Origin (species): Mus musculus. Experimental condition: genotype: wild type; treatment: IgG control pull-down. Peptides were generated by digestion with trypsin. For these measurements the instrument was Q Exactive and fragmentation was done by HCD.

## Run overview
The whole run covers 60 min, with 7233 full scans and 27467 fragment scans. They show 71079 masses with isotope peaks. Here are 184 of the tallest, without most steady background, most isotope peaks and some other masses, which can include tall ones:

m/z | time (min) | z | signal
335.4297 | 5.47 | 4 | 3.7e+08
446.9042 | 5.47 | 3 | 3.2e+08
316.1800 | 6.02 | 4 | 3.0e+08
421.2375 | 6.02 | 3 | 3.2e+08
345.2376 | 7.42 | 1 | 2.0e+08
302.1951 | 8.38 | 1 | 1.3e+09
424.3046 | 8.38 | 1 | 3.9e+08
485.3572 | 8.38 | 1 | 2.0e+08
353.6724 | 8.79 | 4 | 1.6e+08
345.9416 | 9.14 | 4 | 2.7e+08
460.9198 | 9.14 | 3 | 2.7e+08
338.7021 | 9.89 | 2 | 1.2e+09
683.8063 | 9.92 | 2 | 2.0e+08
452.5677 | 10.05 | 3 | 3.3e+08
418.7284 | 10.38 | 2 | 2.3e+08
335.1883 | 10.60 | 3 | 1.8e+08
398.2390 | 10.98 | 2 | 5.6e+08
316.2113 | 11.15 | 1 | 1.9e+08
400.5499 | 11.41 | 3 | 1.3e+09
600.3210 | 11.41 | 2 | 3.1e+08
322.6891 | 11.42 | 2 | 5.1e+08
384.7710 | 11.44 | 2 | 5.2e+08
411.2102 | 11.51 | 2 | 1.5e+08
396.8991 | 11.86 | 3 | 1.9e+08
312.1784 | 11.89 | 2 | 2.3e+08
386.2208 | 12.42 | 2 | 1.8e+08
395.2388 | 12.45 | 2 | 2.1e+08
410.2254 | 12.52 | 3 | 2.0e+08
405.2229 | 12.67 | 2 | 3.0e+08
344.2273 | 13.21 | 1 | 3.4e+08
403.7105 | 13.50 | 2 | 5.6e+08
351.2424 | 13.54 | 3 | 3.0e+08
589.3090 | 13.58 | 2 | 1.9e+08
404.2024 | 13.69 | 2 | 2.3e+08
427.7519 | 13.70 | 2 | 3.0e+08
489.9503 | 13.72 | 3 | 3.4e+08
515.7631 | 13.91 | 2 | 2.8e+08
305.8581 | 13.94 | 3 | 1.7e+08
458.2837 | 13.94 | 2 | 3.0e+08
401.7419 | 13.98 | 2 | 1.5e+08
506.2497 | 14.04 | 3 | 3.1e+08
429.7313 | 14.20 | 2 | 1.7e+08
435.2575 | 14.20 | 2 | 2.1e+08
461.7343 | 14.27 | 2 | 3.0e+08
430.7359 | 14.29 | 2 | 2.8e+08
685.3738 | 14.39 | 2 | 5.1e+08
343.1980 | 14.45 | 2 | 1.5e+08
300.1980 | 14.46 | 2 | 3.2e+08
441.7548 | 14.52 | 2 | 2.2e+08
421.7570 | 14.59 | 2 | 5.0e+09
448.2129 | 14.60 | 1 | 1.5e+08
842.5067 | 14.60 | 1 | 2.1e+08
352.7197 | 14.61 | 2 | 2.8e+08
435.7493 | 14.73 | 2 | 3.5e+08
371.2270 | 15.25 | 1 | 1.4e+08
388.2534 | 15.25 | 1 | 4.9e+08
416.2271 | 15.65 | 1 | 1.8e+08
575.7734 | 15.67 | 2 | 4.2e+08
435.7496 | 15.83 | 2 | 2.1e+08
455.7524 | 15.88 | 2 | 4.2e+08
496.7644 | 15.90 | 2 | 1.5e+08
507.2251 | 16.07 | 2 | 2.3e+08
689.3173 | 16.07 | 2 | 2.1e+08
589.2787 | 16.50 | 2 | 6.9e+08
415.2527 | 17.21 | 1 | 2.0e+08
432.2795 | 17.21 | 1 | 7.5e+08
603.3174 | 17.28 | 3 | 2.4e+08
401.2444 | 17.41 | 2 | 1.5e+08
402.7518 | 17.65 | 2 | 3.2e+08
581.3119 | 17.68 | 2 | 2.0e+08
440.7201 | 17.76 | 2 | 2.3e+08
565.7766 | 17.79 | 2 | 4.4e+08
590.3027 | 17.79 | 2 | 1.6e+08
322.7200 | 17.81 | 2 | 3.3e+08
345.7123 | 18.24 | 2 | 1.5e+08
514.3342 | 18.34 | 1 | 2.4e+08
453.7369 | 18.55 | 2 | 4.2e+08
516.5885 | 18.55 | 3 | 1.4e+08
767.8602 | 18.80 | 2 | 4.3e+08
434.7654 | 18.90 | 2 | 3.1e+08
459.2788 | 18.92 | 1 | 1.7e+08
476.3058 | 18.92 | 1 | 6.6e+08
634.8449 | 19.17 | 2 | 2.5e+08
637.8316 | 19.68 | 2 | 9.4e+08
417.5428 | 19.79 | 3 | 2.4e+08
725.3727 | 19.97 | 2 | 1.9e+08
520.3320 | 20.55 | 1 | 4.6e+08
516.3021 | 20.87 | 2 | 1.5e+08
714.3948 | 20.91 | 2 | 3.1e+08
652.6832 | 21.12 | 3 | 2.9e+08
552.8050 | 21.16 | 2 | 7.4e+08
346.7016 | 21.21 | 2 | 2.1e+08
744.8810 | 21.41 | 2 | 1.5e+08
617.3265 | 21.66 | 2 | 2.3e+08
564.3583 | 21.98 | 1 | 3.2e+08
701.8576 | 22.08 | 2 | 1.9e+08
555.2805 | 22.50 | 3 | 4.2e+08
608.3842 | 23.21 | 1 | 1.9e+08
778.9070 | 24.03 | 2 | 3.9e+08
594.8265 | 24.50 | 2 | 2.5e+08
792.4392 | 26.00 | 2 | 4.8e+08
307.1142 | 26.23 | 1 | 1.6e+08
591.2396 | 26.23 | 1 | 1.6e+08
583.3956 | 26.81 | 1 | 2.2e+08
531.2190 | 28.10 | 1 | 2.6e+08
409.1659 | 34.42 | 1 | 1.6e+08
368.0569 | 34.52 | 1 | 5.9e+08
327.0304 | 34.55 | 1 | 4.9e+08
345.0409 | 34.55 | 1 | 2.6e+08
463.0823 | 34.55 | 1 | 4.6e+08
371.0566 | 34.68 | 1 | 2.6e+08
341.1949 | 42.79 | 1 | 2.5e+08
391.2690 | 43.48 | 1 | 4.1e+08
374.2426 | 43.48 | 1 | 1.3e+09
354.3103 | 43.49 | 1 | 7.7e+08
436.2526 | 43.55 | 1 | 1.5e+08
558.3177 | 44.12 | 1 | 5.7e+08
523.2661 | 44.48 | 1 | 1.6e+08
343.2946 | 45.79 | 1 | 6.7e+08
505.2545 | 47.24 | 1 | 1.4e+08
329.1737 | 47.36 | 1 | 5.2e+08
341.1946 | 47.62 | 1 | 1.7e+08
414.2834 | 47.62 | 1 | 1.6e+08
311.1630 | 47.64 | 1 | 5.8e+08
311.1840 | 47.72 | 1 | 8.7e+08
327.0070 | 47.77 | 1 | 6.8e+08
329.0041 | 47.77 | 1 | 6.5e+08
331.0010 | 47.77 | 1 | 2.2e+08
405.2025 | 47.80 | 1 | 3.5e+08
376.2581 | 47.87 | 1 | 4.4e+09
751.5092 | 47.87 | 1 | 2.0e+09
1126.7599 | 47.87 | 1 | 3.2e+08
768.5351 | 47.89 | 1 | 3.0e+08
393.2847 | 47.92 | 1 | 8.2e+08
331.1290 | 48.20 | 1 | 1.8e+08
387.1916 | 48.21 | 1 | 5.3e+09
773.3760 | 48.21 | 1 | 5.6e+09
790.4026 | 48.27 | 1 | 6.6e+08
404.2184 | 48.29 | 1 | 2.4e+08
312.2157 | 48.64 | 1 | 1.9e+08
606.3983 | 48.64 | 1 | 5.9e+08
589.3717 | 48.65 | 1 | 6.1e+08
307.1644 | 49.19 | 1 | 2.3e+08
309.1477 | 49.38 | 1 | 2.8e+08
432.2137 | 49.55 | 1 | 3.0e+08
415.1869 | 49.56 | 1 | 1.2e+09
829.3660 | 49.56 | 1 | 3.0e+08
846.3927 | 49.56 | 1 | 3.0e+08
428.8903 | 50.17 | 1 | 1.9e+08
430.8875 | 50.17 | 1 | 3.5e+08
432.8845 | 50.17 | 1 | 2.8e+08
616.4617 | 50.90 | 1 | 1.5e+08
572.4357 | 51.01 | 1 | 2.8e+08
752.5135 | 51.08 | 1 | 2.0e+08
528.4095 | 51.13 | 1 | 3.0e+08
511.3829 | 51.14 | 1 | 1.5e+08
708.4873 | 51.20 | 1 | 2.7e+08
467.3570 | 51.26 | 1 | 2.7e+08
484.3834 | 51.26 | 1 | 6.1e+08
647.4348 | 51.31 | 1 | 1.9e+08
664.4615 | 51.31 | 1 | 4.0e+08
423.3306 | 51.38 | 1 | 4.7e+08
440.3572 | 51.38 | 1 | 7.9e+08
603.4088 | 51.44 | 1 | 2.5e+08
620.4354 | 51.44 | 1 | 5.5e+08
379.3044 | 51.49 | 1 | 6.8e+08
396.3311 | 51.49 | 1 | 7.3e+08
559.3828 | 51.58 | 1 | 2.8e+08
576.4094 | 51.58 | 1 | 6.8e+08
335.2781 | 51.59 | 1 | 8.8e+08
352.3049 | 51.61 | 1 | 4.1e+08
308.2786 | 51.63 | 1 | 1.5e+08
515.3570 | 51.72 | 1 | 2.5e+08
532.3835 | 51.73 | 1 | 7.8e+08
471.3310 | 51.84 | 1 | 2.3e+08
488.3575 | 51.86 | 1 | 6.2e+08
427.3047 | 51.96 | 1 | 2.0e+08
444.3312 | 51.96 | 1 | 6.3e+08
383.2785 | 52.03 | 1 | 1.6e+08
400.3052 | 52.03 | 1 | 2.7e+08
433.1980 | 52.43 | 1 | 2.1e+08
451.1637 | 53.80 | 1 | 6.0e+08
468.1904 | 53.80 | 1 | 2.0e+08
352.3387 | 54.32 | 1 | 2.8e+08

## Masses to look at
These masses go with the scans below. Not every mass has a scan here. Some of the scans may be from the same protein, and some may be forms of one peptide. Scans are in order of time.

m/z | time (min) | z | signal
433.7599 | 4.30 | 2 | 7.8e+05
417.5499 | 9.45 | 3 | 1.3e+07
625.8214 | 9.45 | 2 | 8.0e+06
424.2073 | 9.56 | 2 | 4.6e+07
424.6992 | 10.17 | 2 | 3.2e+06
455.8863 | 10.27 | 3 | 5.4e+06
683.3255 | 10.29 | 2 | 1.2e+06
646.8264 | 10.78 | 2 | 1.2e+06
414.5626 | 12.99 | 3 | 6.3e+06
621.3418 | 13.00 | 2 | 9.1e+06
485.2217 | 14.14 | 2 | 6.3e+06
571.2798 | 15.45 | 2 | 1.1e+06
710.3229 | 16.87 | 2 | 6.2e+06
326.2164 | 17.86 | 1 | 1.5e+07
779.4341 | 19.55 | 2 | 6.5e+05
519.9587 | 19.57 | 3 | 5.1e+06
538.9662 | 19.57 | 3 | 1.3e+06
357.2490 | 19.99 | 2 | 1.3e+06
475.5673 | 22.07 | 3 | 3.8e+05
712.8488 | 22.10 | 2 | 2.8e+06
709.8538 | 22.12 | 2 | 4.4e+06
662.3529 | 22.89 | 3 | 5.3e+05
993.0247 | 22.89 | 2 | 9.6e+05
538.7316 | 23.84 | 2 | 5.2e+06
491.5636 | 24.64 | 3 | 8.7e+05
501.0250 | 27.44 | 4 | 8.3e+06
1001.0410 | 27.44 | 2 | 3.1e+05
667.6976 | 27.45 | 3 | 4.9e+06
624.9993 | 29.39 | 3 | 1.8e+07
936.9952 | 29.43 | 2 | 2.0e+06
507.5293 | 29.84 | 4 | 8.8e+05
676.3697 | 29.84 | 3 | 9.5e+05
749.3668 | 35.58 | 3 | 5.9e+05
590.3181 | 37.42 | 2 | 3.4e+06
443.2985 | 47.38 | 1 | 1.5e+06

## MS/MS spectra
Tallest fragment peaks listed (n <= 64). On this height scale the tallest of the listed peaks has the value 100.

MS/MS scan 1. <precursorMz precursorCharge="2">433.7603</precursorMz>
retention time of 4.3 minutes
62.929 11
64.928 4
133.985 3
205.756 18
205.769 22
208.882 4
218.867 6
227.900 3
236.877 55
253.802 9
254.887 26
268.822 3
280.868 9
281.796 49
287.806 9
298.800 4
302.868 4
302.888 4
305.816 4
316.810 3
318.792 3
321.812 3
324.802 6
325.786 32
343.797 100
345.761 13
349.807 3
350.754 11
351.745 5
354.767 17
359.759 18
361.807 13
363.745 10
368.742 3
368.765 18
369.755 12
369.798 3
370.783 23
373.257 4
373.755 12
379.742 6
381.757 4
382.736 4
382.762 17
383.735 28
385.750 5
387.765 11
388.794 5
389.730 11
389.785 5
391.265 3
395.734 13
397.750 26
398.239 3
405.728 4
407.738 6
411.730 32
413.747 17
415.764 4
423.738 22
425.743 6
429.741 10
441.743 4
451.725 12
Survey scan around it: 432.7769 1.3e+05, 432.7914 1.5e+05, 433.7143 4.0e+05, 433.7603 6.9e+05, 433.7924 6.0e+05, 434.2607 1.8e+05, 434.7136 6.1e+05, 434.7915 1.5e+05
What each peak is: none made
Potential peptides: none found

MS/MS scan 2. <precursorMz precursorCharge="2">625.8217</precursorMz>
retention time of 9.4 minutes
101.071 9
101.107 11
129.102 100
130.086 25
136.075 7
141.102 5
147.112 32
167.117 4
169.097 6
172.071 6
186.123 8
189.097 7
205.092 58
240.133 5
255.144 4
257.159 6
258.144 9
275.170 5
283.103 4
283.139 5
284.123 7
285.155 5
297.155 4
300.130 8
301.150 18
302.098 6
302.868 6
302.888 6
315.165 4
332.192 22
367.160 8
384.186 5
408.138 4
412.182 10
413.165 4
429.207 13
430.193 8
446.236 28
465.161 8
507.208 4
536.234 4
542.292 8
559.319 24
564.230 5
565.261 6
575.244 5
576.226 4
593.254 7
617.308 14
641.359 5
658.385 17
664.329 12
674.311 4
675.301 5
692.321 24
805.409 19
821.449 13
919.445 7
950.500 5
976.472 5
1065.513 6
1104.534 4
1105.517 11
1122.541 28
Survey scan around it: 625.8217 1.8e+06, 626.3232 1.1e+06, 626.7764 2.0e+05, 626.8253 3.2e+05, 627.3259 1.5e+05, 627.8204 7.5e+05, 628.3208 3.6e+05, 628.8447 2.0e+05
What each peak is:
m/z 147.11: y1 +K
m/z 275.17: y2 +Q
m/z 332.19: y3 +G
m/z 446.24: y4 +N
m/z 559.32: y5 +I
m/z 658.39: y6 +V
m/z 821.45: y7 +Y
m/z 950.50: y8 +E
m/z 1065.51: y9 +D
m/z 1122.54: y10 +G
m/z 186.12: b2 +KG
m/z 301.15: b3 +D
m/z 430.19: b4 +E
m/z 593.25: b5 +Y
m/z 692.32: b6 +V
m/z 805.41: b7 +I
m/z 919.45: b8 +N
m/z 976.47: b9 +G
m/z 1104.53: b10 +Q
m/z 129.10: y1-18
m/z 130.09: y1-17
m/z 257.16: y2-18
m/z 258.14: y2-17
m/z 315.17: y3-17
m/z 429.21: y4-17
m/z 542.29: y5-17
m/z 641.36: y6-17
m/z 1105.52: y10-17
m/z 169.10: b2-17
m/z 283.14: b3-18
m/z 284.12: b3-17
m/z 412.18: b4-18
m/z 413.17: b4-17
m/z 575.24: b5-18
m/z 576.23: b5-17
m/z 674.31: b6-18
m/z 675.30: b6-17
m/z 101.11: a1
m/z 565.26: a5
m/z 664.33: a6
m/z 617.31: precursor-17^2
m/z 172.07: int. NG
m/z 285.16: int. ING
m/z 300.13: int. NGQ
m/z 302.10: int. GDE
m/z 408.14: int. DEY
m/z 465.16: int. GDEY
m/z 507.21: int. DEYV
m/z 101.07: imm(Q)
m/z 136.08: imm(Y)
Potential peptides: {"KGDEYVINGQK": "99%"}
Protein: Medium-chain specific acyl-CoA dehydrogenase, mitochondrial (Acadm, P45952)

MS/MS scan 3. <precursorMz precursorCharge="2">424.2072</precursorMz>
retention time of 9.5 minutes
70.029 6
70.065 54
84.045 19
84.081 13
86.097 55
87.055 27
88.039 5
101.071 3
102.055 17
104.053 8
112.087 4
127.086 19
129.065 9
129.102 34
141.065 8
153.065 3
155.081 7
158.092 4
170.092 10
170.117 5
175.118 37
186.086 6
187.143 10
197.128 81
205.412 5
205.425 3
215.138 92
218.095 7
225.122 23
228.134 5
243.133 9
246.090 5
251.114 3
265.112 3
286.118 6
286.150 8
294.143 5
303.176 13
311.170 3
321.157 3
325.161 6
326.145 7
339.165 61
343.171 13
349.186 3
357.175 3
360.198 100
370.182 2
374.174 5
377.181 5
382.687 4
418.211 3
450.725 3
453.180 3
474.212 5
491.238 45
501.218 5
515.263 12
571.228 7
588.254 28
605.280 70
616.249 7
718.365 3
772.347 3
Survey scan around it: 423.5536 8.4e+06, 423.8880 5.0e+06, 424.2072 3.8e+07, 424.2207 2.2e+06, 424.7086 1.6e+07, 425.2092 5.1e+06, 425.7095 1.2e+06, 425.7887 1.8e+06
What each peak is:
m/z 175.12: y1 +R
m/z 303.18: y2 +Q
m/z 360.20: y3 +G
m/z 491.24: y4 +M
m/z 605.28: y5 +N
m/z 718.37: y6 +L
m/z 243.13: b2 +EL
m/z 357.18: b3 +N
m/z 158.09: y1-17
m/z 286.15: y2-17
m/z 343.17: y3-17
m/z 474.21: y4-17
m/z 588.25: y5-17
m/z 225.12: b2-18
m/z 339.17: b3-18
m/z 102.06: a1
m/z 215.14: a2
m/z 186.09: int. GQ
m/z 218.10: int. NM-28
m/z 228.13: int. LN
m/z 246.09: int. NM
m/z 84.05: imm(E-18)
m/z 86.10: imm(L/I)
m/z 87.06: imm(N)
m/z 101.07: imm(Q)
m/z 104.05: imm(M)
m/z 112.09: imm(R-17)
Potential peptides: {"ELNMGQR": "99%"}
Protein: Medium-chain specific acyl-CoA dehydrogenase, mitochondrial (Acadm, P45952)

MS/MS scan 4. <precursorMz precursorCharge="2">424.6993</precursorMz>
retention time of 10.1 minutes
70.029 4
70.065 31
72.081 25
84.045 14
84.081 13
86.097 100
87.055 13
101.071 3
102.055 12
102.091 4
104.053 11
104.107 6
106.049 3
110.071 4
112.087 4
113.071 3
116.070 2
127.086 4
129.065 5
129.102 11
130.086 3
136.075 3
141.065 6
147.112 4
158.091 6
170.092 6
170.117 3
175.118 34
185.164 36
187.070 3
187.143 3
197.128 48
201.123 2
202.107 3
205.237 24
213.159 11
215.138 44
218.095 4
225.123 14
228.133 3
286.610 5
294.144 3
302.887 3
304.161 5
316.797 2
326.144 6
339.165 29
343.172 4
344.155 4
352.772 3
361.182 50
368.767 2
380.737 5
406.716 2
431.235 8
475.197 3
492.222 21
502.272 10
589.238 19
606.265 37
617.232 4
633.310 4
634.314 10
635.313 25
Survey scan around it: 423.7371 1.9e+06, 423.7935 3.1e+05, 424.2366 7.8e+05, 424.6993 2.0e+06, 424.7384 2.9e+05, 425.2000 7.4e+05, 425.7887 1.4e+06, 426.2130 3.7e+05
Relative to scan 3, the neutral mass is about 0.98 Da heavier. Shared peaks include scan 3's y1. Shifted by that mass: that scan's y2 to 304.16, y3 to 361.18, y4 to 492.22, y5 to 606.27.
What each peak is:
m/z 175.12: y1 +R
m/z 304.16: y2 +Q[+0.9840]
m/z 361.18: y3 +G
m/z 492.22: y4 +M
m/z 606.27: y5 +N
m/z 158.09: y1-17
m/z 343.17: y3-18
m/z 344.16: y3-17
m/z 475.20: y4-17
m/z 589.24: y5-17
m/z 225.12: b2-18
m/z 339.17: b3-18
m/z 102.06: a1
m/z 215.14: a2
m/z 187.07: int. GQ[+0.9840]
m/z 228.13: int. LN
m/z 84.05: imm(E-18)
m/z 86.10: imm(L/I)
m/z 87.06: imm(N)
m/z 104.05: imm(M)
m/z 112.09: imm(R-17)
Potential peptides: {"ELNMGQ[+0.9840]R": "99%"}
Protein: Medium-chain specific acyl-CoA dehydrogenase, mitochondrial (Acadm, P45952)

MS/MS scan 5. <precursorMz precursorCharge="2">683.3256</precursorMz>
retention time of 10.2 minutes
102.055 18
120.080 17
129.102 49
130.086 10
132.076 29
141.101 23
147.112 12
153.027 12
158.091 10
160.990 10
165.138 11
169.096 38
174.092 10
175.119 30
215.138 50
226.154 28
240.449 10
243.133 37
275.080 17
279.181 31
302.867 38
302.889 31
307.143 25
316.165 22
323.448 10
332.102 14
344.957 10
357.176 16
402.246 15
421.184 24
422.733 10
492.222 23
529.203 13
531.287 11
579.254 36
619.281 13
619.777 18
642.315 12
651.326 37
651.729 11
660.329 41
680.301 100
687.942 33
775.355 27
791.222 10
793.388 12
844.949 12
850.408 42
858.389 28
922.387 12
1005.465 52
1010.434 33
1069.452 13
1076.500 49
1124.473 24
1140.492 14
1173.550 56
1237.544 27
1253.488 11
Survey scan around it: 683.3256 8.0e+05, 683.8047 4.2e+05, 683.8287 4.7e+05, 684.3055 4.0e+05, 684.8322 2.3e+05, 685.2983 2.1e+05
What each peak is:
m/z 175.12: y1 +R
m/z 402.25: y3 +VQ
m/z 531.29: y4 +E
m/z 660.33: y5 +E
m/z 775.36: y6 +D
m/z 922.39: y7 +M[+15.9949]
m/z 1069.45: y8 +F
m/z 1140.49: y9 +A
m/z 1237.54: y10 +P
m/z 619.28: y10^2
m/z 226.15: b2 +KP
m/z 158.09: y1-17
m/z 642.32: y5-18
m/z 858.39: y7-64
m/z 1005.47: y8-64
m/z 1076.50: y9-64
m/z 1173.55: y10-64
m/z 279.18: b3-18
m/z 651.33: precursor-64^2
m/z 316.17: int. PAF
m/z 357.18: int. EVQ
m/z 102.06: imm(E)
m/z 120.08: imm(F)
m/z 619.78: y10^2 iso1
Potential peptides: {"KPAFM[+15.9949]DEEVQR": "99%"}
Protein: Small ribosomal subunit protein mS22 (Mrps22, Q9CXW2)

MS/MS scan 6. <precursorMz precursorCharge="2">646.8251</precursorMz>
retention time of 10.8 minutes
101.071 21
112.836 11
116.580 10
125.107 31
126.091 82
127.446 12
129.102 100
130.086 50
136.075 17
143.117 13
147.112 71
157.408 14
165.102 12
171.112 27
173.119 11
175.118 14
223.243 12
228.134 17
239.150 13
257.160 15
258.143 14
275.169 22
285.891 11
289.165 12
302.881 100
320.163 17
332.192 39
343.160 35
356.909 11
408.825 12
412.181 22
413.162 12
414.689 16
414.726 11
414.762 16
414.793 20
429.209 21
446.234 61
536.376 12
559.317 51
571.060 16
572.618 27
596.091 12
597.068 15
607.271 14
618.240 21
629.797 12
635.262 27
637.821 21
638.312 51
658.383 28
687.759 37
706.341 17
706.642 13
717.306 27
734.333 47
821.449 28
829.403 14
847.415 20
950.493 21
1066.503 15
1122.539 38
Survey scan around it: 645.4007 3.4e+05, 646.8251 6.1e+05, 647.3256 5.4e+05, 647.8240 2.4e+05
Against scan 2, the neutral mass is about 42.01 Da heavier. Recurring here: that scan's y2, y3, y4, y5, y6, y7, y8 and y10. Moved by the same mass: that scan's b2 to 228.13, b3 to 343.16, b5 to 635.26, b6 to 734.33, b7 to 847.42.
What each peak is:
m/z 147.11: y1 +K
m/z 275.17: y2 +Q
m/z 332.19: y3 +G
m/z 446.23: y4 +N
m/z 559.32: y5 +I
m/z 658.38: y6 +V
m/z 821.45: y7 +Y
m/z 950.49: y8 +E
m/z 1122.54: y10 +GD
m/z 171.11: b1 +[+42.0106]-K
m/z 228.13: b2 +G
m/z 343.16: b3 +D
m/z 635.26: b5 +EY
m/z 734.33: b6 +V
m/z 847.42: b7 +I
m/z 129.10: y1-18
m/z 130.09: y1-17
m/z 257.16: y2-18
m/z 258.14: y2-17
m/z 429.21: y4-17
m/z 618.24: b5-17
m/z 717.31: b6-17
m/z 829.40: b7-18
m/z 143.12: a1
m/z 607.27: a5
m/z 706.34: a6
m/z 637.82: precursor-18^2
m/z 638.31: precursor-17^2
m/z 101.07: imm(Q)
m/z 136.08: imm(Y)
Potential peptides: {"[+42.0106]-KGDEYVINGQK": "90%"}
Protein: Medium-chain specific acyl-CoA dehydrogenase, mitochondrial (Acadm, P45952)

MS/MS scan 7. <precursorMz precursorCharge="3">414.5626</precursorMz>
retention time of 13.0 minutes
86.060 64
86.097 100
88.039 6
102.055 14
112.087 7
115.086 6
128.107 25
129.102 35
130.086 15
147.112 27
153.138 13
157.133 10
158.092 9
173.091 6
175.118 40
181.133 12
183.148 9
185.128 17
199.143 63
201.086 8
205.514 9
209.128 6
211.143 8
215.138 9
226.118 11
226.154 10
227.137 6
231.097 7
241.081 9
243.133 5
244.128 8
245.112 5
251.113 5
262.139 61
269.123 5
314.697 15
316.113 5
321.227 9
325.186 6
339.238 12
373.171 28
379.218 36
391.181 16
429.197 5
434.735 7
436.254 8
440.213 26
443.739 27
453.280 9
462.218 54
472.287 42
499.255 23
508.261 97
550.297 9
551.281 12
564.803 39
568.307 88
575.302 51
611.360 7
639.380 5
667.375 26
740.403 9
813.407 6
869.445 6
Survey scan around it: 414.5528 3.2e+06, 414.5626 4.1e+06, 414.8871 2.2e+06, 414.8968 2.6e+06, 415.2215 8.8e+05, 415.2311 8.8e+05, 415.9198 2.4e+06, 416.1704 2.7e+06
What each peak is:
m/z 147.11: y1 +K
m/z 262.14: y2 +D
m/z 391.18: y3 +E
m/z 462.22: y4 +A
m/z 575.30: y5 +L
m/z 226.15: b2 +KP
m/z 339.24: b3 +I
m/z 453.28: b4 +N
m/z 568.31: b5 +D
m/z 667.38: b6 +V
m/z 129.10: y1-18
m/z 130.09: y1-17
m/z 244.13: y2-18
m/z 245.11: y2-17
m/z 373.17: y3-18
m/z 209.13: b2-17
m/z 321.23: b3-18
m/z 436.25: b4-17
m/z 550.30: b5-18
m/z 551.28: b5-17
m/z 325.19: b6-18^2
m/z 639.38: a6
m/z 157.13: int. LA-28
m/z 173.09: int. AE-28
m/z 183.15: int. PI-28
m/z 185.13: int. LA
m/z 201.09: int. AE
m/z 211.14: int. PI
m/z 316.11: int. AED
m/z 429.20: int. LAED
m/z 440.21: int. PIND
m/z 86.10: imm(L/I)
m/z 88.04: imm(D)
m/z 102.06: imm(E)
Potential peptides: {"KPINDVLAEDK": "99%"}
Protein: Small ribosomal subunit protein mS22 (Mrps22, Q9CXW2)

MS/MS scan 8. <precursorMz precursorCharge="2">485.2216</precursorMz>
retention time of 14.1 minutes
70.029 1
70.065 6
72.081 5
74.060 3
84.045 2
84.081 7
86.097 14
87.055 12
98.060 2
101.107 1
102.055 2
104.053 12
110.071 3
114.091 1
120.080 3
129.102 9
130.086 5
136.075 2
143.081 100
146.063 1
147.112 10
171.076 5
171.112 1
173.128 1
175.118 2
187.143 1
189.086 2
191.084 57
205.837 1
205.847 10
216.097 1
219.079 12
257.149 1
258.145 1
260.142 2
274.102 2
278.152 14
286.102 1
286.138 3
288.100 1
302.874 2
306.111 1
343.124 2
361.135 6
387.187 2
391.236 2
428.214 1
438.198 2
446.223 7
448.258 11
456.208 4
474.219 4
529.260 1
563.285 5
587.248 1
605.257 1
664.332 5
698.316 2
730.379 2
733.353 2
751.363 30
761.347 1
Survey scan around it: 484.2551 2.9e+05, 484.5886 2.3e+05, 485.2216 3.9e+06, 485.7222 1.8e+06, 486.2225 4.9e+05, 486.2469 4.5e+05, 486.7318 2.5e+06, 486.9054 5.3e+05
What each peak is:
m/z 147.11: y1 +K
m/z 278.15: y2 +M
m/z 391.24: y3 +L
m/z 448.26: y4 +G
m/z 563.29: y5 +D
m/z 664.33: y6 +T
m/z 751.36: y7 +S
m/z 219.08: b2 +SM
m/z 306.11: b3 +S
m/z 129.10: y1-18
m/z 130.09: y1-17
m/z 260.14: y2-18
m/z 733.35: y7-18
m/z 288.10: b3-18
m/z 191.08: a2
m/z 171.08: int. ST-18
m/z 171.11: int. GL
m/z 189.09: int. ST
m/z 274.10: int. TDG
m/z 286.14: int. DGL
m/z 361.14: int. STDG
m/z 387.19: int. TDGL
m/z 74.06: imm(T)
m/z 84.08: imm(K-17)
m/z 86.10: imm(L/I)
m/z 101.11: imm(K)
m/z 104.05: imm(M)
Potential peptides: {"SMSTDGLMK": "99%"}
Protein: Citrate synthase, mitochondrial (Cs, Q9CZU6)

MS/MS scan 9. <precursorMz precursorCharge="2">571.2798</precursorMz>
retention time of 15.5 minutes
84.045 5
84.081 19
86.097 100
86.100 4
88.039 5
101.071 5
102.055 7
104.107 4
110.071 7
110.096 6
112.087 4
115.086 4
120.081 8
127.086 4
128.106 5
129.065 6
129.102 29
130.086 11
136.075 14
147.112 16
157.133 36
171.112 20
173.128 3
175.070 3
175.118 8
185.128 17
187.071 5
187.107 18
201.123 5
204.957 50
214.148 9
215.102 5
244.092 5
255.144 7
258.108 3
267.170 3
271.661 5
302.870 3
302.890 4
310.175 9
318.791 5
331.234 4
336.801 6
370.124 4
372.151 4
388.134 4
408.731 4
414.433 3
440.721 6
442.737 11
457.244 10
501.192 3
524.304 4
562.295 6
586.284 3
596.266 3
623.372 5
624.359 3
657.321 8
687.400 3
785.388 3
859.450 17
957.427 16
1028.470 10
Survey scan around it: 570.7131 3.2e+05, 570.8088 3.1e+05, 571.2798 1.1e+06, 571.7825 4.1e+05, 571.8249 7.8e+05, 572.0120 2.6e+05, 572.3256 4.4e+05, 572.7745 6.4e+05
What each peak is:
m/z 147.11: y1 +K
m/z 310.18: y2 +Y
m/z 457.24: y3 +F
m/z 586.28: y4 +E
m/z 657.32: y5 +A
m/z 785.39: y6 +Q
m/z 957.43: y8 +GD
m/z 1028.47: y9 +A
m/z 185.13: b2 +LA
m/z 129.10: y1-18
m/z 130.09: y1-17
m/z 157.13: a2
m/z 129.07: int. AG
m/z 244.09: int. DQ
m/z 372.15: int. AGDQ
m/z 84.05: imm(E-18)
m/z 84.08: imm(K-17)
m/z 86.10: imm(L/I)
m/z 88.04: imm(D)
m/z 101.07: imm(Q)
m/z 102.06: imm(E)
m/z 120.08: imm(F)
m/z 136.08: imm(Y)
Potential peptides: {"LAGDQAEFYK": "99%"}
Protein: Mitochondrial inner membrane protein OXA1L (Oxa1l, Q8BGA9)

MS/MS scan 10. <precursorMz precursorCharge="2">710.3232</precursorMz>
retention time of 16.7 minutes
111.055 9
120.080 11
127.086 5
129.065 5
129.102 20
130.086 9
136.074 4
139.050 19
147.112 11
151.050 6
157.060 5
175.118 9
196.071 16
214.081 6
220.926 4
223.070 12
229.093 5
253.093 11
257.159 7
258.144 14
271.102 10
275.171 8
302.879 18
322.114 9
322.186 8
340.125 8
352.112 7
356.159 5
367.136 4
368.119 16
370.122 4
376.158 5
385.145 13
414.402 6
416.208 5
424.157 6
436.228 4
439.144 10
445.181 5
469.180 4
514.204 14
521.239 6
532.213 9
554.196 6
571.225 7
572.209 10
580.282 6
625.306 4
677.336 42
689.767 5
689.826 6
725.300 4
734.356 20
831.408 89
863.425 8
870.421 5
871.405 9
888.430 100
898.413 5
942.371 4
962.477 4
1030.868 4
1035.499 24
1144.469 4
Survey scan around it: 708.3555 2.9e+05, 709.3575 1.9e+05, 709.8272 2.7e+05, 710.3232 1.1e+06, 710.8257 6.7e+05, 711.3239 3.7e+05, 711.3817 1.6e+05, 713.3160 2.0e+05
What each peak is: none made
Potential peptides: not identified

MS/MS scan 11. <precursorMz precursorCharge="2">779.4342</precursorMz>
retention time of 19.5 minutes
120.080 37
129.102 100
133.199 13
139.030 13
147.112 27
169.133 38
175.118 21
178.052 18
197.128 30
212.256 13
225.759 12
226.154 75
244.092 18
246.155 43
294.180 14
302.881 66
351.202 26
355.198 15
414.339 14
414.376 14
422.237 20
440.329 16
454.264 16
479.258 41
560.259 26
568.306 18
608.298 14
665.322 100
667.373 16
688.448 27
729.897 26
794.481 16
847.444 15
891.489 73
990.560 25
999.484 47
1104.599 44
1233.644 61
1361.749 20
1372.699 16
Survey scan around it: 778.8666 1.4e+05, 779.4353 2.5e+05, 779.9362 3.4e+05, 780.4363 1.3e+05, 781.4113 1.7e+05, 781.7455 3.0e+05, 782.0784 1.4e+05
What each peak is:
m/z 147.11: y1 +K
m/z 294.18: y2 +F
m/z 351.20: y3 +G
m/z 422.24: y4 +A
m/z 479.26: y5 +G
m/z 608.30: y6 +E
m/z 665.32: y7 +G
m/z 891.49: y9 +LI
m/z 990.56: y10 +V
m/z 1104.60: y11 +N
m/z 1233.64: y12 +E
m/z 729.90: y14^2 +PK
m/z 197.13: b2 +VP
m/z 454.26: b4 +KE
m/z 568.31: b5 +N
m/z 667.37: b6 +V
m/z 129.10: y1-18
m/z 169.13: a2
m/z 226.15: int. PK
m/z 244.09: int. EN
m/z 355.20: int. PKE
m/z 120.08: imm(F)
Potential peptides: {"VPKENVLIGEGAGFK": "99%"}
Protein: Medium-chain specific acyl-CoA dehydrogenase, mitochondrial (Acadm, P45952)

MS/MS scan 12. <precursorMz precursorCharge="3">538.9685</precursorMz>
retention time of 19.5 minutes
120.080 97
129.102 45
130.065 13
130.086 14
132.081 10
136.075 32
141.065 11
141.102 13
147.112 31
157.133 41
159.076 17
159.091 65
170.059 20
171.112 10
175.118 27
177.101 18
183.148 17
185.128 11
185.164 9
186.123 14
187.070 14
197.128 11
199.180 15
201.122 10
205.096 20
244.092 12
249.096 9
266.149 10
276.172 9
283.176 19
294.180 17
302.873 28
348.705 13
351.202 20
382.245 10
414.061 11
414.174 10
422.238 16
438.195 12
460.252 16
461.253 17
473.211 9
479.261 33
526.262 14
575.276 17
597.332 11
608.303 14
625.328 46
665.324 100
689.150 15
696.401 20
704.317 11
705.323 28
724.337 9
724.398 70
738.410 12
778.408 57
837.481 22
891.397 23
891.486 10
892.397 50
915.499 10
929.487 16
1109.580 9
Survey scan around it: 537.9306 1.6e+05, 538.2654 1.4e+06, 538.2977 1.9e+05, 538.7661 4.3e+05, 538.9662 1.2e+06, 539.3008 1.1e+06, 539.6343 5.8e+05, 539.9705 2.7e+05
What each peak is:
m/z 147.11: y1 +K
m/z 294.18: y2 +F
m/z 351.20: y3 +G
m/z 422.24: y4 +A
m/z 479.26: y5 +G
m/z 608.30: y6 +E
m/z 665.32: y7 +G
m/z 778.41: y8 +I
m/z 891.49: y9 +L
m/z 197.13: b2 +VP
m/z 382.25: b3 +K[+57.0215]
m/z 625.33: b5 +EN
m/z 724.40: b6 +V
m/z 837.48: b7 +L
m/z 597.33: b11^2
m/z 129.10: y1-18
m/z 130.09: y1-17
m/z 276.17: y2-18
m/z 696.40: a6
m/z 159.08: int. GE-28
m/z 171.11: int. IG
m/z 177.10: int. GF-28
m/z 187.07: int. GE
m/z 205.10: int. GF
m/z 244.09: int. EN
m/z 283.18: int. PK[+57.0215]
m/z 526.26: int. PK[+57.0215]EN
m/z 738.41: int. PK[+57.0215]ENVL
m/z 120.08: imm(F)
Potential peptides: {"VPK[+57.0215]ENVLIGEGAGFK": "40%"}
Protein: Medium-chain specific acyl-CoA dehydrogenase, mitochondrial (Acadm, P45952), if the peptide is right

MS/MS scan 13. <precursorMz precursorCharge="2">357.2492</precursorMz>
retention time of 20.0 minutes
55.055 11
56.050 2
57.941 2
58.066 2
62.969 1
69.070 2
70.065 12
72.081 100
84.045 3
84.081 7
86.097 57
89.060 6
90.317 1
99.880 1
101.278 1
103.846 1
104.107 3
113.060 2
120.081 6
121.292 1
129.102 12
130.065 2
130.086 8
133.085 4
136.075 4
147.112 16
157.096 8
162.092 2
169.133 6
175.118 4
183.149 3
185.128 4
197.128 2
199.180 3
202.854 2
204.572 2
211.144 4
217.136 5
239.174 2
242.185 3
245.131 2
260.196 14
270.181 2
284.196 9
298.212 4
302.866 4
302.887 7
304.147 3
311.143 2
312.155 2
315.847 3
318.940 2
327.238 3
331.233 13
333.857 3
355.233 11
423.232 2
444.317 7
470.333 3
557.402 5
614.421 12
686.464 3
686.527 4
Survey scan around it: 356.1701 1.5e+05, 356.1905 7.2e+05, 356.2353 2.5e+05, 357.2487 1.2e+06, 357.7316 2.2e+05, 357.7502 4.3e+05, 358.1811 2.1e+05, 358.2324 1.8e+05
What each peak is:
m/z 147.11: y1 +K
m/z 260.20: y2 +L
m/z 331.23: y3 +A
m/z 444.32: y4 +I
m/z 557.40: y5 +L
m/z 614.42: y6 +G
m/z 157.10: b2 +VG
m/z 270.18: b3 +L
m/z 130.09: y1-17
m/z 129.10: a2
m/z 242.19: a3
m/z 185.13: int. IA
m/z 284.20: int. GLI
m/z 298.21: int. LIA
m/z 355.23: int. GLIA
m/z 72.08: imm(V)
m/z 84.08: imm(K-17)
m/z 86.10: imm(L/I)
Potential peptides: {"VGLIALK": "99%"}
Protein: Large ribosomal subunit protein uL3m (Mrpl3, Q99N95)

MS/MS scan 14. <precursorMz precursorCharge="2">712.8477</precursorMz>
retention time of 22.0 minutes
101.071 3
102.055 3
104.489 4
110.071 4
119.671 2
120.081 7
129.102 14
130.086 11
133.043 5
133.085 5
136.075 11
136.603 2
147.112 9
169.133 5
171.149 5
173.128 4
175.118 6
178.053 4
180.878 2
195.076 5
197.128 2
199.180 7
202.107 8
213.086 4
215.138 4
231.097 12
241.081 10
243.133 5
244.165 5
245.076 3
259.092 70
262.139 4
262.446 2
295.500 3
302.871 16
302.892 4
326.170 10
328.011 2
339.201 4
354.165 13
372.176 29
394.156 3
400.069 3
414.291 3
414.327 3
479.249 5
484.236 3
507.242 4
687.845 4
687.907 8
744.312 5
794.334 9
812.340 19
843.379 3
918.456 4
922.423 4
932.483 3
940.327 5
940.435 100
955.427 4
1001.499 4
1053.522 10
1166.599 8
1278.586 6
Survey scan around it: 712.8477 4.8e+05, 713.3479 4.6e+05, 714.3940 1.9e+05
What each peak is:
m/z 147.11: y1 +K
m/z 262.14: y2 +D
m/z 744.31: y6
m/z 843.38: y7 +V
m/z 940.44: y8 +P
m/z 1053.52: y9 +I
m/z 1166.60: y10 +I
m/z 259.09: b2 +EE
m/z 372.18: b3 +I
m/z 1278.59: b11
m/z 129.10: y1-18
m/z 130.09: y1-17
m/z 922.42: y8-18
m/z 241.08: b2-18
m/z 354.17: b3-18
m/z 102.06: a1
m/z 231.10: a2
m/z 169.13: int. PV-28
m/z 197.13: int. PV
m/z 215.14: int. EI-28
m/z 243.13: int. EI
m/z 136.08: imm(Y)
Potential peptides: {"EEIIPVAPEYDK + a sodium ion in place of a proton (+21.982 Da) (site open)": "90%"}
Protein: Medium-chain specific acyl-CoA dehydrogenase, mitochondrial (Acadm, P45952)

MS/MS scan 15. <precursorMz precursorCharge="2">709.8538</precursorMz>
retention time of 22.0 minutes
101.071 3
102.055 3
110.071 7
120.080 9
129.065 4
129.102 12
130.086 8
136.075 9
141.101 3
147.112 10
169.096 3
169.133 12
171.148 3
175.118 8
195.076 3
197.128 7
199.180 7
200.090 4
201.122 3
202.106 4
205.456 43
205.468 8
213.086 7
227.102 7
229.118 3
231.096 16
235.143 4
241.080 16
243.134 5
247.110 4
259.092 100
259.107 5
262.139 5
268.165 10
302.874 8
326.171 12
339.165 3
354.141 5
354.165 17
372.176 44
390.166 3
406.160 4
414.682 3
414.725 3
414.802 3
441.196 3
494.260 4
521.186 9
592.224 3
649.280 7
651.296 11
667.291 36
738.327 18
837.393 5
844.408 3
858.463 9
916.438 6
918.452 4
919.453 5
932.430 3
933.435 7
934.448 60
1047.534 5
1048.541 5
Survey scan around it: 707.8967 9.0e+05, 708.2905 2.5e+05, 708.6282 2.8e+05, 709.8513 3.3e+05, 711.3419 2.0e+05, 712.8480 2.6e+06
Compared with scan 14, this peptide measures about 5.99 Da lighter. The peaks in common include that scan's b2, b3, y1 and y2. Moved by the same mass: that scan's y6 to 738.33, y7 to 837.39, y8 to 934.45, y9 to 1047.53.
What each peak is:
m/z 147.11: y1 +K
m/z 262.14: y2 +D
m/z 667.29: y5 +P[+15.9949]EY
m/z 738.33: y6 +A
m/z 837.39: y7 +V
m/z 934.45: y8 +P
m/z 1047.53: y9 +I
m/z 259.09: b2 +EE
m/z 372.18: b3 +I
m/z 129.10: y1-18
m/z 130.09: y1-17
m/z 649.28: y5-18
m/z 916.44: y8-18
m/z 241.08: b2-18
m/z 354.17: b3-18
m/z 102.06: a1
m/z 231.10: a2
m/z 169.13: int. PV-28
m/z 197.13: int. PV
m/z 243.13: int. EI
m/z 268.17: int. PVA
m/z 406.16: int. P[+15.9949]EY
m/z 521.19: int. P[+15.9949]EYD
m/z 136.08: imm(Y)
m/z 1048.54: y9 iso1
Potential peptides: {"EEIIPVAP[+15.9949]EYDK": "50%"}
Protein: Medium-chain specific acyl-CoA dehydrogenase, mitochondrial (Acadm, P45952), if the peptide is right

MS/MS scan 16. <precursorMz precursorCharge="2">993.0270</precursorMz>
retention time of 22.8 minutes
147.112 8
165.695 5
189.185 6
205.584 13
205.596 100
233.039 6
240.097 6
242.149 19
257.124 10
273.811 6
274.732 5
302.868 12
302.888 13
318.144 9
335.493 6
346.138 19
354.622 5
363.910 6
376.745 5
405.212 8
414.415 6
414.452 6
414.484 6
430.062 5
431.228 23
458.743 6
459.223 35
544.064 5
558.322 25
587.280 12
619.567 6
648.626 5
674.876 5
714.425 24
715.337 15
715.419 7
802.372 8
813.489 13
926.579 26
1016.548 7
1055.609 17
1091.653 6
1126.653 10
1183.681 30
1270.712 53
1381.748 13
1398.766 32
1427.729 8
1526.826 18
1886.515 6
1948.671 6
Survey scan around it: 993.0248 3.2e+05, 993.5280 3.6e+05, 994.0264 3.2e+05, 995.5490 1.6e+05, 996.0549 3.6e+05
What each peak is:
m/z 147.11: y1 +K
m/z 558.32: y6
m/z 714.43: y7 +R
m/z 813.49: y8 +V
m/z 926.58: y9 +L
m/z 1055.61: y10 +E
m/z 1126.65: y11 +A
m/z 1183.68: y12 +G
m/z 1270.71: y13 +S
m/z 1398.77: y14 +Q
m/z 1526.83: y15 +Q
m/z 346.14: b3 +[-17.0265]-QAY
m/z 459.22: b4 +L
m/z 587.28: b5 +Q
m/z 715.34: b6 +Q
m/z 802.37: b7 +S
m/z 1427.73: b13
m/z 1381.75: y14-17
m/z 318.14: a3
m/z 431.23: a4
m/z 242.15: int. LQ
m/z 257.12: int. QQ
m/z 405.21: int. YLQ
Potential peptides: {"[-17.0265]-QAYLQQSGAELVRPGASVK": "99%"}
Protein: Immunoglobulin heavy variable V1-12 (Ighv1-12, A0A0A6YXJ9)

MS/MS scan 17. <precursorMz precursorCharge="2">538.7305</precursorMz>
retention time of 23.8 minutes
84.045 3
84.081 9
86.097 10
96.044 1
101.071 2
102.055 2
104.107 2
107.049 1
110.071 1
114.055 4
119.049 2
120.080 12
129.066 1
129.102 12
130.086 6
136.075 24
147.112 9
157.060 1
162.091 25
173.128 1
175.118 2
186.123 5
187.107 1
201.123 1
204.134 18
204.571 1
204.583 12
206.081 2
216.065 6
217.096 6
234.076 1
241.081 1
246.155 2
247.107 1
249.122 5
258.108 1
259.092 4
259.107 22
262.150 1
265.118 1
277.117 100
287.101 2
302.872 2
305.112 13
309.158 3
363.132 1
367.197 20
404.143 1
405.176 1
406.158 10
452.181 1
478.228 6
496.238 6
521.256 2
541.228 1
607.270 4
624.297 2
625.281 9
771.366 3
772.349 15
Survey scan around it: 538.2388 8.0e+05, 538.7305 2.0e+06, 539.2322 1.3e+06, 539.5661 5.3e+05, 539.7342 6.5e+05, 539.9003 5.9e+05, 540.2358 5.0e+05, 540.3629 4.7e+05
What each peak is:
m/z 147.11: y1 +K
m/z 204.13: y2 +G
m/z 367.20: y3 +Y
m/z 496.24: y4 +E
m/z 625.28: y5 +E
m/z 772.35: y6 +F
m/z 305.11: b2 +[+26.0157]-DY
m/z 452.18: b3 +F
m/z 129.10: y1-18
m/z 130.09: y1-17
m/z 186.12: y2-18
m/z 187.11: y2-17
m/z 478.23: y4-18
m/z 607.27: y5-18
m/z 287.10: b2-18
m/z 114.06: a1
m/z 277.12: a2
m/z 241.08: int. EE-18
m/z 259.09: int. EE
m/z 406.16: int. FEE
m/z 84.05: imm(E-18)
m/z 84.08: imm(K-17)
m/z 102.06: imm(E)
m/z 120.08: imm(F)
m/z 136.08: imm(Y)
Potential peptides: {"[+26.0157]-DYFEEYGK": "85%"}
Protein: Heterogeneous nuclear ribonucleoproteins A2/B1 (Hnrnpa2b1, O88569)

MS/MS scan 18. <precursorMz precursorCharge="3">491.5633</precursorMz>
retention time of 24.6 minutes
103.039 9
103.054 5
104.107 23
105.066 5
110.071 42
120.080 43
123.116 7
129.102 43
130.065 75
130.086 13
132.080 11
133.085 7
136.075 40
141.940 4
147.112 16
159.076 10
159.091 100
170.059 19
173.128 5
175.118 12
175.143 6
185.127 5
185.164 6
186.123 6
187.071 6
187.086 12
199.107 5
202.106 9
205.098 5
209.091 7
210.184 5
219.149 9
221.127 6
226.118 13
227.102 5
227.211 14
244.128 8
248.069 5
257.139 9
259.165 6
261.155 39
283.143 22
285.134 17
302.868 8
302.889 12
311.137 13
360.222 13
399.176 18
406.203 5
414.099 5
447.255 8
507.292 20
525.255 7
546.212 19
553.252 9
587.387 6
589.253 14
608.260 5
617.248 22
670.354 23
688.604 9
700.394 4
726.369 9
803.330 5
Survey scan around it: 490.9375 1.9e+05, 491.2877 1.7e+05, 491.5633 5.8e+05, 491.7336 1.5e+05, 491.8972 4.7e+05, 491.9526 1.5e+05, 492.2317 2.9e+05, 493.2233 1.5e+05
What each peak is:
m/z 147.11: y1 +K
m/z 261.16: y2 +N
m/z 360.22: y3 +V
m/z 507.29: y4 +F
m/z 670.35: y5 +Y
m/z 285.13: b2 +HF
m/z 399.18: b4 +GG
m/z 546.21: b5 +M[+15.9949]
m/z 617.25: b6 +A
m/z 803.33: b7 +W
m/z 129.10: y1-18
m/z 130.09: y1-17
m/z 244.13: y2-17
m/z 553.25: b6-64
m/z 257.14: a2
m/z 589.25: a6
m/z 205.10: int. FG
m/z 283.14: int. YF-28
m/z 311.14: int. YF
m/z 110.07: imm(H)
m/z 120.08: imm(F)
m/z 136.08: imm(Y)
m/z 159.09: imm(W)
Potential peptides: {"HFGGM[+15.9949]AWYFVNK": "99%"}
Protein: Small ribosomal subunit protein mS22 (Mrps22, Q9CXW2)

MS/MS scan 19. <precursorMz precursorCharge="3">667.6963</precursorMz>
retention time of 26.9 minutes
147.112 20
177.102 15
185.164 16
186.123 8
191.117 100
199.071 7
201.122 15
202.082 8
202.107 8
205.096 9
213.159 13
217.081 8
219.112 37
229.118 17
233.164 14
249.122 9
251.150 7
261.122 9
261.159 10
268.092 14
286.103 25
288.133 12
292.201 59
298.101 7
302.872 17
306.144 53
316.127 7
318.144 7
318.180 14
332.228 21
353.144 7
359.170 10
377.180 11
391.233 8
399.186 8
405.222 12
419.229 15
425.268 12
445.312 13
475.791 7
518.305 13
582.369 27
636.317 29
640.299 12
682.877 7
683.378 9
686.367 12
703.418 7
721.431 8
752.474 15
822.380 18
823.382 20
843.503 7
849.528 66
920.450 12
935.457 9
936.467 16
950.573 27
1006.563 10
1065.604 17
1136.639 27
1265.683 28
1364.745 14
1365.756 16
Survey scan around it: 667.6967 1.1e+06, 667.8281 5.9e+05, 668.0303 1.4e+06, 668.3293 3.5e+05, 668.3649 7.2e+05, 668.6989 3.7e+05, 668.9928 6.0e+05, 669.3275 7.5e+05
What each peak is:
m/z 147.11: y1 +K
m/z 332.23: y3 +GK
m/z 445.31: y4 +I
m/z 582.37: y5 +H
m/z 752.47: y7 +GI
m/z 849.53: y8 +P
m/z 425.27: y8^2
m/z 950.57: y9 +T
m/z 475.79: y9^2
m/z 1065.60: y10 +D
m/z 1136.64: y11 +A
m/z 1265.68: y12 +E
m/z 1364.75: y13 +V
m/z 682.88: y13^2
m/z 219.11: b2 +AF
m/z 377.18: b4 +TG
m/z 359.17: b4-18
m/z 191.12: a2
m/z 177.10: int. GF-28
m/z 185.16: int. IV-28
m/z 186.12: int. GK
m/z 199.07: int. DT-18
m/z 201.12: int. VE-28
m/z 205.10: int. GF
m/z 213.16: int. IV
m/z 217.08: int. DT
m/z 229.12: int. VE
m/z 233.16: int. FI-28
m/z 249.12: int. FT
m/z 251.15: int. IH
m/z 261.16: int. FI
m/z 288.13: int. FTG-18
m/z 306.14: int. FTG
m/z 318.18: int. GFI
m/z 405.22: int. PGIH
m/z 419.23: int. TGFI
m/z 518.31: int. PGIHI
m/z 683.38: y13^2 iso1
m/z 1365.76: y13 iso1
Potential peptides: {"AFTGFIVEADTPGIHIGKK": "99%"}
Protein: Medium-chain specific acyl-CoA dehydrogenase, mitochondrial (Acadm, P45952)

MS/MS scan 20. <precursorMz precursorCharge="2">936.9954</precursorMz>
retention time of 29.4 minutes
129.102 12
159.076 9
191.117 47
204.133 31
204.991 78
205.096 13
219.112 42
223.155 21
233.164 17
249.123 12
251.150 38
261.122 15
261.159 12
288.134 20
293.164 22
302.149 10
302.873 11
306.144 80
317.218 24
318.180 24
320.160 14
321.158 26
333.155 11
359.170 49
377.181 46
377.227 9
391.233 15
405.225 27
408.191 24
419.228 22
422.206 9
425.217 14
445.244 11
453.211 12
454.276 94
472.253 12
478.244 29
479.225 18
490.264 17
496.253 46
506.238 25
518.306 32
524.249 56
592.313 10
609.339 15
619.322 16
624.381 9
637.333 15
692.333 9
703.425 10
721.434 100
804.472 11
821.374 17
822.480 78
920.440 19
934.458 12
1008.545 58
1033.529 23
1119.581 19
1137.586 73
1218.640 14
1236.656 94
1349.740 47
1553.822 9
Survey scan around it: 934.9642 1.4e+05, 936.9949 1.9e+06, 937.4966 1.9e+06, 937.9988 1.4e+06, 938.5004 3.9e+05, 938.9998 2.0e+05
Relative to scan 19, the neutral mass is about 128.09 Da lighter. Recurring here: scan 19's b2 and b4. Shifted by that mass: that scan's y3 to 204.13 (y2 here), y4 to 317.22 (y3 here), y5 to 454.28 (y4 here), y7 to 624.38 (y6 here), y8 to 721.43 (y7 here).
What each peak is:
m/z 204.13: y2 +GK
m/z 317.22: y3 +I
m/z 454.28: y4 +H
m/z 624.38: y6 +GI
m/z 721.43: y7 +P
m/z 822.48: y8 +T
m/z 1008.55: y10 +AD
m/z 1137.59: y11 +E
m/z 1236.66: y12 +V
m/z 1349.74: y13 +I
m/z 1553.82: y15 +GF
m/z 219.11: b2 +AF
m/z 320.16: b3 +T
m/z 377.18: b4 +G
m/z 524.25: b5 +F
m/z 637.33: b6 +I
m/z 129.10: y1-18
m/z 804.47: y8-18
m/z 1119.58: y11-18
m/z 1218.64: y12-18
m/z 302.15: b3-18
m/z 359.17: b4-18
m/z 506.24: b5-18
m/z 619.32: b6-18
m/z 191.12: a2
m/z 496.25: a5
m/z 609.34: a6
m/z 159.08: int. TG
m/z 205.10: int. GF
m/z 223.16: int. IH-28
m/z 233.16: int. FI-28
m/z 249.12: int. FT
m/z 251.15: int. IH
m/z 261.16: int. FI
m/z 288.13: int. FTG-18
m/z 306.14: int. FTG
m/z 318.18: int. GFI
m/z 405.23: int. PGIH
m/z 419.23: int. TGFI
m/z 453.21: int. FTGF
m/z 518.31: int. PGIHI
Potential peptides: {"AFTGFIVEADTPGIHIGK": "99%"}
Protein: Medium-chain specific acyl-CoA dehydrogenase, mitochondrial (Acadm, P45952)

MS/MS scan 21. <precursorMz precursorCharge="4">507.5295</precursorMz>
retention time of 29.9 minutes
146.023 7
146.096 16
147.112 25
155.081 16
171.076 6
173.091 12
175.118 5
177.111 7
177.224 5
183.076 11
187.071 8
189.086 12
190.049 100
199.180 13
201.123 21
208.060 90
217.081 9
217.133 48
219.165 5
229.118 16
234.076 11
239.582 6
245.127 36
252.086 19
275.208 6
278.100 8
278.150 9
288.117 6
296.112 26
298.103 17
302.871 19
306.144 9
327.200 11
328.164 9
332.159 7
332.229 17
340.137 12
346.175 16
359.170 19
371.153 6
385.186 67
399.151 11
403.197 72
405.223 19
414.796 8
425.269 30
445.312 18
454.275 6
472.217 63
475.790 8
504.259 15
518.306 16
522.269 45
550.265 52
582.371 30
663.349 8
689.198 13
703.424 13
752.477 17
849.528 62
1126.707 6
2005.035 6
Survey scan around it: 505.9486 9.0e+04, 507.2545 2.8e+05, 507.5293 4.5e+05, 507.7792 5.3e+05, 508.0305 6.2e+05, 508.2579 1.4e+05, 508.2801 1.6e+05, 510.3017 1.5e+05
Compared with scan 19, the neutral mass is about 26.02 Da heavier. Shared peaks include scan 19's y1, y3, y4, y5, y7, y8, y8^2 and y9^2. Moved by the same mass: scan 19's b2 to 245.13, b4 to 403.20.
What each peak is:
m/z 147.11: y1 +K
m/z 275.21: y2 +K
m/z 332.23: y3 +G
m/z 445.31: y4 +I
m/z 582.37: y5 +H
m/z 752.48: y7 +GI
m/z 849.53: y8 +P
m/z 425.27: y8^2
m/z 475.79: y9^2 +T
m/z 245.13: b2 +[+26.0157]-AF
m/z 346.18: b3 +T
m/z 403.20: b4 +G
m/z 550.27: b5 +F
m/z 663.35: b6 +I
m/z 328.16: b3-18
m/z 385.19: b4-18
m/z 217.13: a2
m/z 522.27: a5
m/z 155.08: int. PG
m/z 187.07: int. AD
m/z 189.09: int. DT-28
m/z 201.12: int. VE-28
m/z 217.08: int. DT
m/z 229.12: int. VE
m/z 288.12: int. ADT
m/z 306.14: int. FTG
m/z 371.15: int. DTPG
m/z 405.22: int. PGIH
m/z 518.31: int. PGIHI
Potential peptides: {"[+26.0157]-AFTGFIVEADTPGIHIGKK": "90%"}
Protein: Medium-chain specific acyl-CoA dehydrogenase, mitochondrial (Acadm, P45952)

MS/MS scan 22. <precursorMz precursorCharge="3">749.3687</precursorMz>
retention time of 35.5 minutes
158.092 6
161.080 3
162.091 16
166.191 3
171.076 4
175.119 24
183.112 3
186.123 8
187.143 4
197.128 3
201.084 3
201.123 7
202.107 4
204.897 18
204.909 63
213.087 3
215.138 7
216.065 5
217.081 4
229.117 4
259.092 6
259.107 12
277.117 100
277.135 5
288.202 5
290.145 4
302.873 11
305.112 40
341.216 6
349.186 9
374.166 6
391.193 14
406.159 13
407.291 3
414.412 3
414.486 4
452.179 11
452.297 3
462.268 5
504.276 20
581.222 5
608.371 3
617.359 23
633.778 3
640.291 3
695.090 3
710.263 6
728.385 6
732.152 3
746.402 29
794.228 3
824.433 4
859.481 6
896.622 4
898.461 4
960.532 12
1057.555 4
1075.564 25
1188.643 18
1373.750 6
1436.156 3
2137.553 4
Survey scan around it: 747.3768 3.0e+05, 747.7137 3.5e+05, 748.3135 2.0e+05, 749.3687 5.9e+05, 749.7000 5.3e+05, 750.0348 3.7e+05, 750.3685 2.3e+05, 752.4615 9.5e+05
Relative to scan 17, the neutral mass is about 1169.64 Da heavier. The peaks in common include scan 17's b2 and b3. Moved by the same mass: that scan's y2 to 1373.75 (y12 here).
What each peak is:
m/z 175.12: y1 +R
m/z 290.15: y2 +D
m/z 391.19: y3 +T
m/z 504.28: y4 +I
m/z 617.36: y5 +I
m/z 746.40: y6 +E
m/z 859.48: y7 +I
m/z 960.53: y8 +T
m/z 1075.56: y9 +D
m/z 1188.64: y10 +I
m/z 1373.75: y12 +GK
m/z 305.11: b2 +[+26.0157]-DY
m/z 452.18: b3 +F
m/z 581.22: b4 +E
m/z 710.26: b5 +E
m/z 158.09: y1-17
m/z 374.17: y3-17
m/z 728.39: y6-18
m/z 1057.56: y9-18
m/z 824.43: y14-18^2
m/z 277.12: a2
m/z 186.12: int. GK
m/z 187.14: int. TI-28
m/z 197.13: int. TI-18
m/z 201.12: int. ID-28
m/z 215.14: int. TI
m/z 217.08: int. DT
m/z 229.12: int. ID
m/z 259.09: int. EE
m/z 349.19: int. YGK
m/z 406.16: int. FEE
m/z 462.27: int. YGKI
Potential peptides: {"[+26.0157]-DYFEEYGKIDTIEIITDR": "90%"}
Protein: Heterogeneous nuclear ribonucleoproteins A2/B1 (Hnrnpa2b1, O88569)

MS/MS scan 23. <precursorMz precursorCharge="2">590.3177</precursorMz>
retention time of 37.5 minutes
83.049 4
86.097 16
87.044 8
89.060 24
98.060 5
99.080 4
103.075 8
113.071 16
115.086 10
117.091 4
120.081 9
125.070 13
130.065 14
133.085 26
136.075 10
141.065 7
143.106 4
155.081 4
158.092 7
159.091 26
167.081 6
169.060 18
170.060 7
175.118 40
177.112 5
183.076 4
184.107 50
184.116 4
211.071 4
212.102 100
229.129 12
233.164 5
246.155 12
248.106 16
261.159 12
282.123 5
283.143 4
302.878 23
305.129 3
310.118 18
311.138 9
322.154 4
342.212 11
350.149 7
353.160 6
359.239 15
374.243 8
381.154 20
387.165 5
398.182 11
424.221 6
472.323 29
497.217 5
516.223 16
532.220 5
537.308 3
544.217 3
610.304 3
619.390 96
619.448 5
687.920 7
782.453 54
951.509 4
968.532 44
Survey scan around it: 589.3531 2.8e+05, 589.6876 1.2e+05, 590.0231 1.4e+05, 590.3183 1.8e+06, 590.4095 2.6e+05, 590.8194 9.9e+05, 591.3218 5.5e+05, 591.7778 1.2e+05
What each peak is:
m/z 175.12: y1 +R
m/z 246.16: y2 +A
m/z 359.24: y3 +L
m/z 472.32: y4 +L
m/z 619.39: y5 +F
m/z 782.45: y6 +Y
m/z 968.53: y7 +W
m/z 98.06: b1 +[+26.0157]-A
m/z 212.10: b2 +N
m/z 398.18: b3 +W
m/z 158.09: y1-17
m/z 229.13: y2-17
m/z 342.21: y3-17
m/z 951.51: y7-17
m/z 381.15: b3-17
m/z 544.22: b4-17
m/z 184.11: a2
m/z 233.16: int. FL-28
m/z 261.16: int. FL
m/z 283.14: int. YF-28
m/z 311.14: int. YF
m/z 322.15: int. WY-28
m/z 350.15: int. WY
m/z 374.24: int. FLL
m/z 424.22: int. YFL
m/z 497.22: int. WYF
m/z 537.31: int. YFLL
m/z 610.30: int. WYFL
m/z 86.10: imm(L/I)
m/z 120.08: imm(F)
m/z 136.08: imm(Y)
m/z 159.09: imm(W)
Potential peptides: {"[+26.0157]-ANWYFLLAR": "80%"}
Protein: Medium-chain specific acyl-CoA dehydrogenase, mitochondrial (Acadm, P45952), if the peptide is right

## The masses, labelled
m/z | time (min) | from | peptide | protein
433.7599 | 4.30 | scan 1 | not assigned | -
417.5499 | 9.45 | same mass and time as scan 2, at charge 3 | KGDEYVINGQK | Acadm
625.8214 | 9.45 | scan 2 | KGDEYVINGQK | Acadm
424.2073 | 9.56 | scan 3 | ELNMGQR | Acadm
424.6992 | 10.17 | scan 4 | ELNMGQ[+0.9840]R | Acadm
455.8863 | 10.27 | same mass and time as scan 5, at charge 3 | KPAFM[+15.9949]DEEVQR | Mrps22
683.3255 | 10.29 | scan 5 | KPAFM[+15.9949]DEEVQR | Mrps22
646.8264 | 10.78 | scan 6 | [+42.0106]-KGDEYVINGQK | Acadm
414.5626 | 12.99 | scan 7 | KPINDVLAEDK | Mrps22
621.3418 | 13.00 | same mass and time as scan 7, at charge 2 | KPINDVLAEDK | Mrps22
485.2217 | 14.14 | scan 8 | SMSTDGLMK | Cs
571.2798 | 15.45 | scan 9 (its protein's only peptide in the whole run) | LAGDQAEFYK | Oxa1l (rests on one peptide)
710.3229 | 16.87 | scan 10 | not assigned | -
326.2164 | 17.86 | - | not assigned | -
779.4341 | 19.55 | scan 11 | VPKENVLIGEGAGFK | Acadm
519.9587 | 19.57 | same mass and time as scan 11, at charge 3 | VPKENVLIGEGAGFK | Acadm
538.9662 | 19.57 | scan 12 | VPK[+57.0215]ENVLIGEGAGFK (only a guess) | Acadm, if the peptide is right
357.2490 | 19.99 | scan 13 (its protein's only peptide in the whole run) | VGLIALK | Mrpl3 (rests on one peptide)
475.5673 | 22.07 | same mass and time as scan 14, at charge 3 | EEIIPVAPEYDK plus a sodium ion in place of a proton (+21.982 Da), site not determined | Acadm
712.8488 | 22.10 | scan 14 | EEIIPVAPEYDK with a sodium ion in place of a proton (+21.982 Da); the site is not settled | Acadm
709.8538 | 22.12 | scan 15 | EEIIPVAP[+15.9949]EYDK (uncertain) | Acadm, if the peptide is right
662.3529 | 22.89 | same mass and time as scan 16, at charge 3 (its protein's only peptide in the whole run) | [-17.0265]-QAYLQQSGAELVRPGASVK | Ighv1-12 (rests on one peptide)
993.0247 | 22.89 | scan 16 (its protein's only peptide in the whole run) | [-17.0265]-QAYLQQSGAELVRPGASVK | Ighv1-12 (rests on one peptide)
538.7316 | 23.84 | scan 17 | [+26.0157]-DYFEEYGK | Hnrnpa2b1
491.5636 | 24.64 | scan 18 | HFGGM[+15.9949]AWYFVNK | Mrps22
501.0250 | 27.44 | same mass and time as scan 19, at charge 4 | AFTGFIVEADTPGIHIGKK | Acadm
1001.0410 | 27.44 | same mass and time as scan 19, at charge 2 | AFTGFIVEADTPGIHIGKK | Acadm
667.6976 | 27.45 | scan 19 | AFTGFIVEADTPGIHIGKK | Acadm
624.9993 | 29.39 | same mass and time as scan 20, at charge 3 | AFTGFIVEADTPGIHIGK | Acadm
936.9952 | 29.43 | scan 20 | AFTGFIVEADTPGIHIGK | Acadm
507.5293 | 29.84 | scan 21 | [+26.0157]-AFTGFIVEADTPGIHIGKK | Acadm
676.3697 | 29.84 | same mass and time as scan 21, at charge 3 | [+26.0157]-AFTGFIVEADTPGIHIGKK | Acadm
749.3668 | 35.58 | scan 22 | [+26.0157]-DYFEEYGKIDTIEIITDR | Hnrnpa2b1
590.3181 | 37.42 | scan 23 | [+26.0157]-ANWYFLLAR (uncertain) | Acadm, if the peptide is right
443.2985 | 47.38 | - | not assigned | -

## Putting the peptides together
- Scans 2, 3, 4, 6, 11, 14, 19, 20 and 21: 6 peptides of Medium-chain specific acyl-CoA dehydrogenase, mitochondrial (Acadm, P45952). These scans cover residues 58-69, 179-189, 218-243 and 257-271 of its 421 residues. Scans 12, 15 and 23 may belong here too.
- Scans 5, 7 and 18: 3 peptides of Small ribosomal subunit protein mS22 (Mrps22, Q9CXW2). These scans cover residues 66-76, 135-145 and 266-277 of its 359 residues.
- Scans 17 and 22: 2 peptides of Heterogeneous nuclear ribonucleoproteins A2/B1 (Hnrnpa2b1, O88569). These scans cover residues 130-147 of its 353 residues.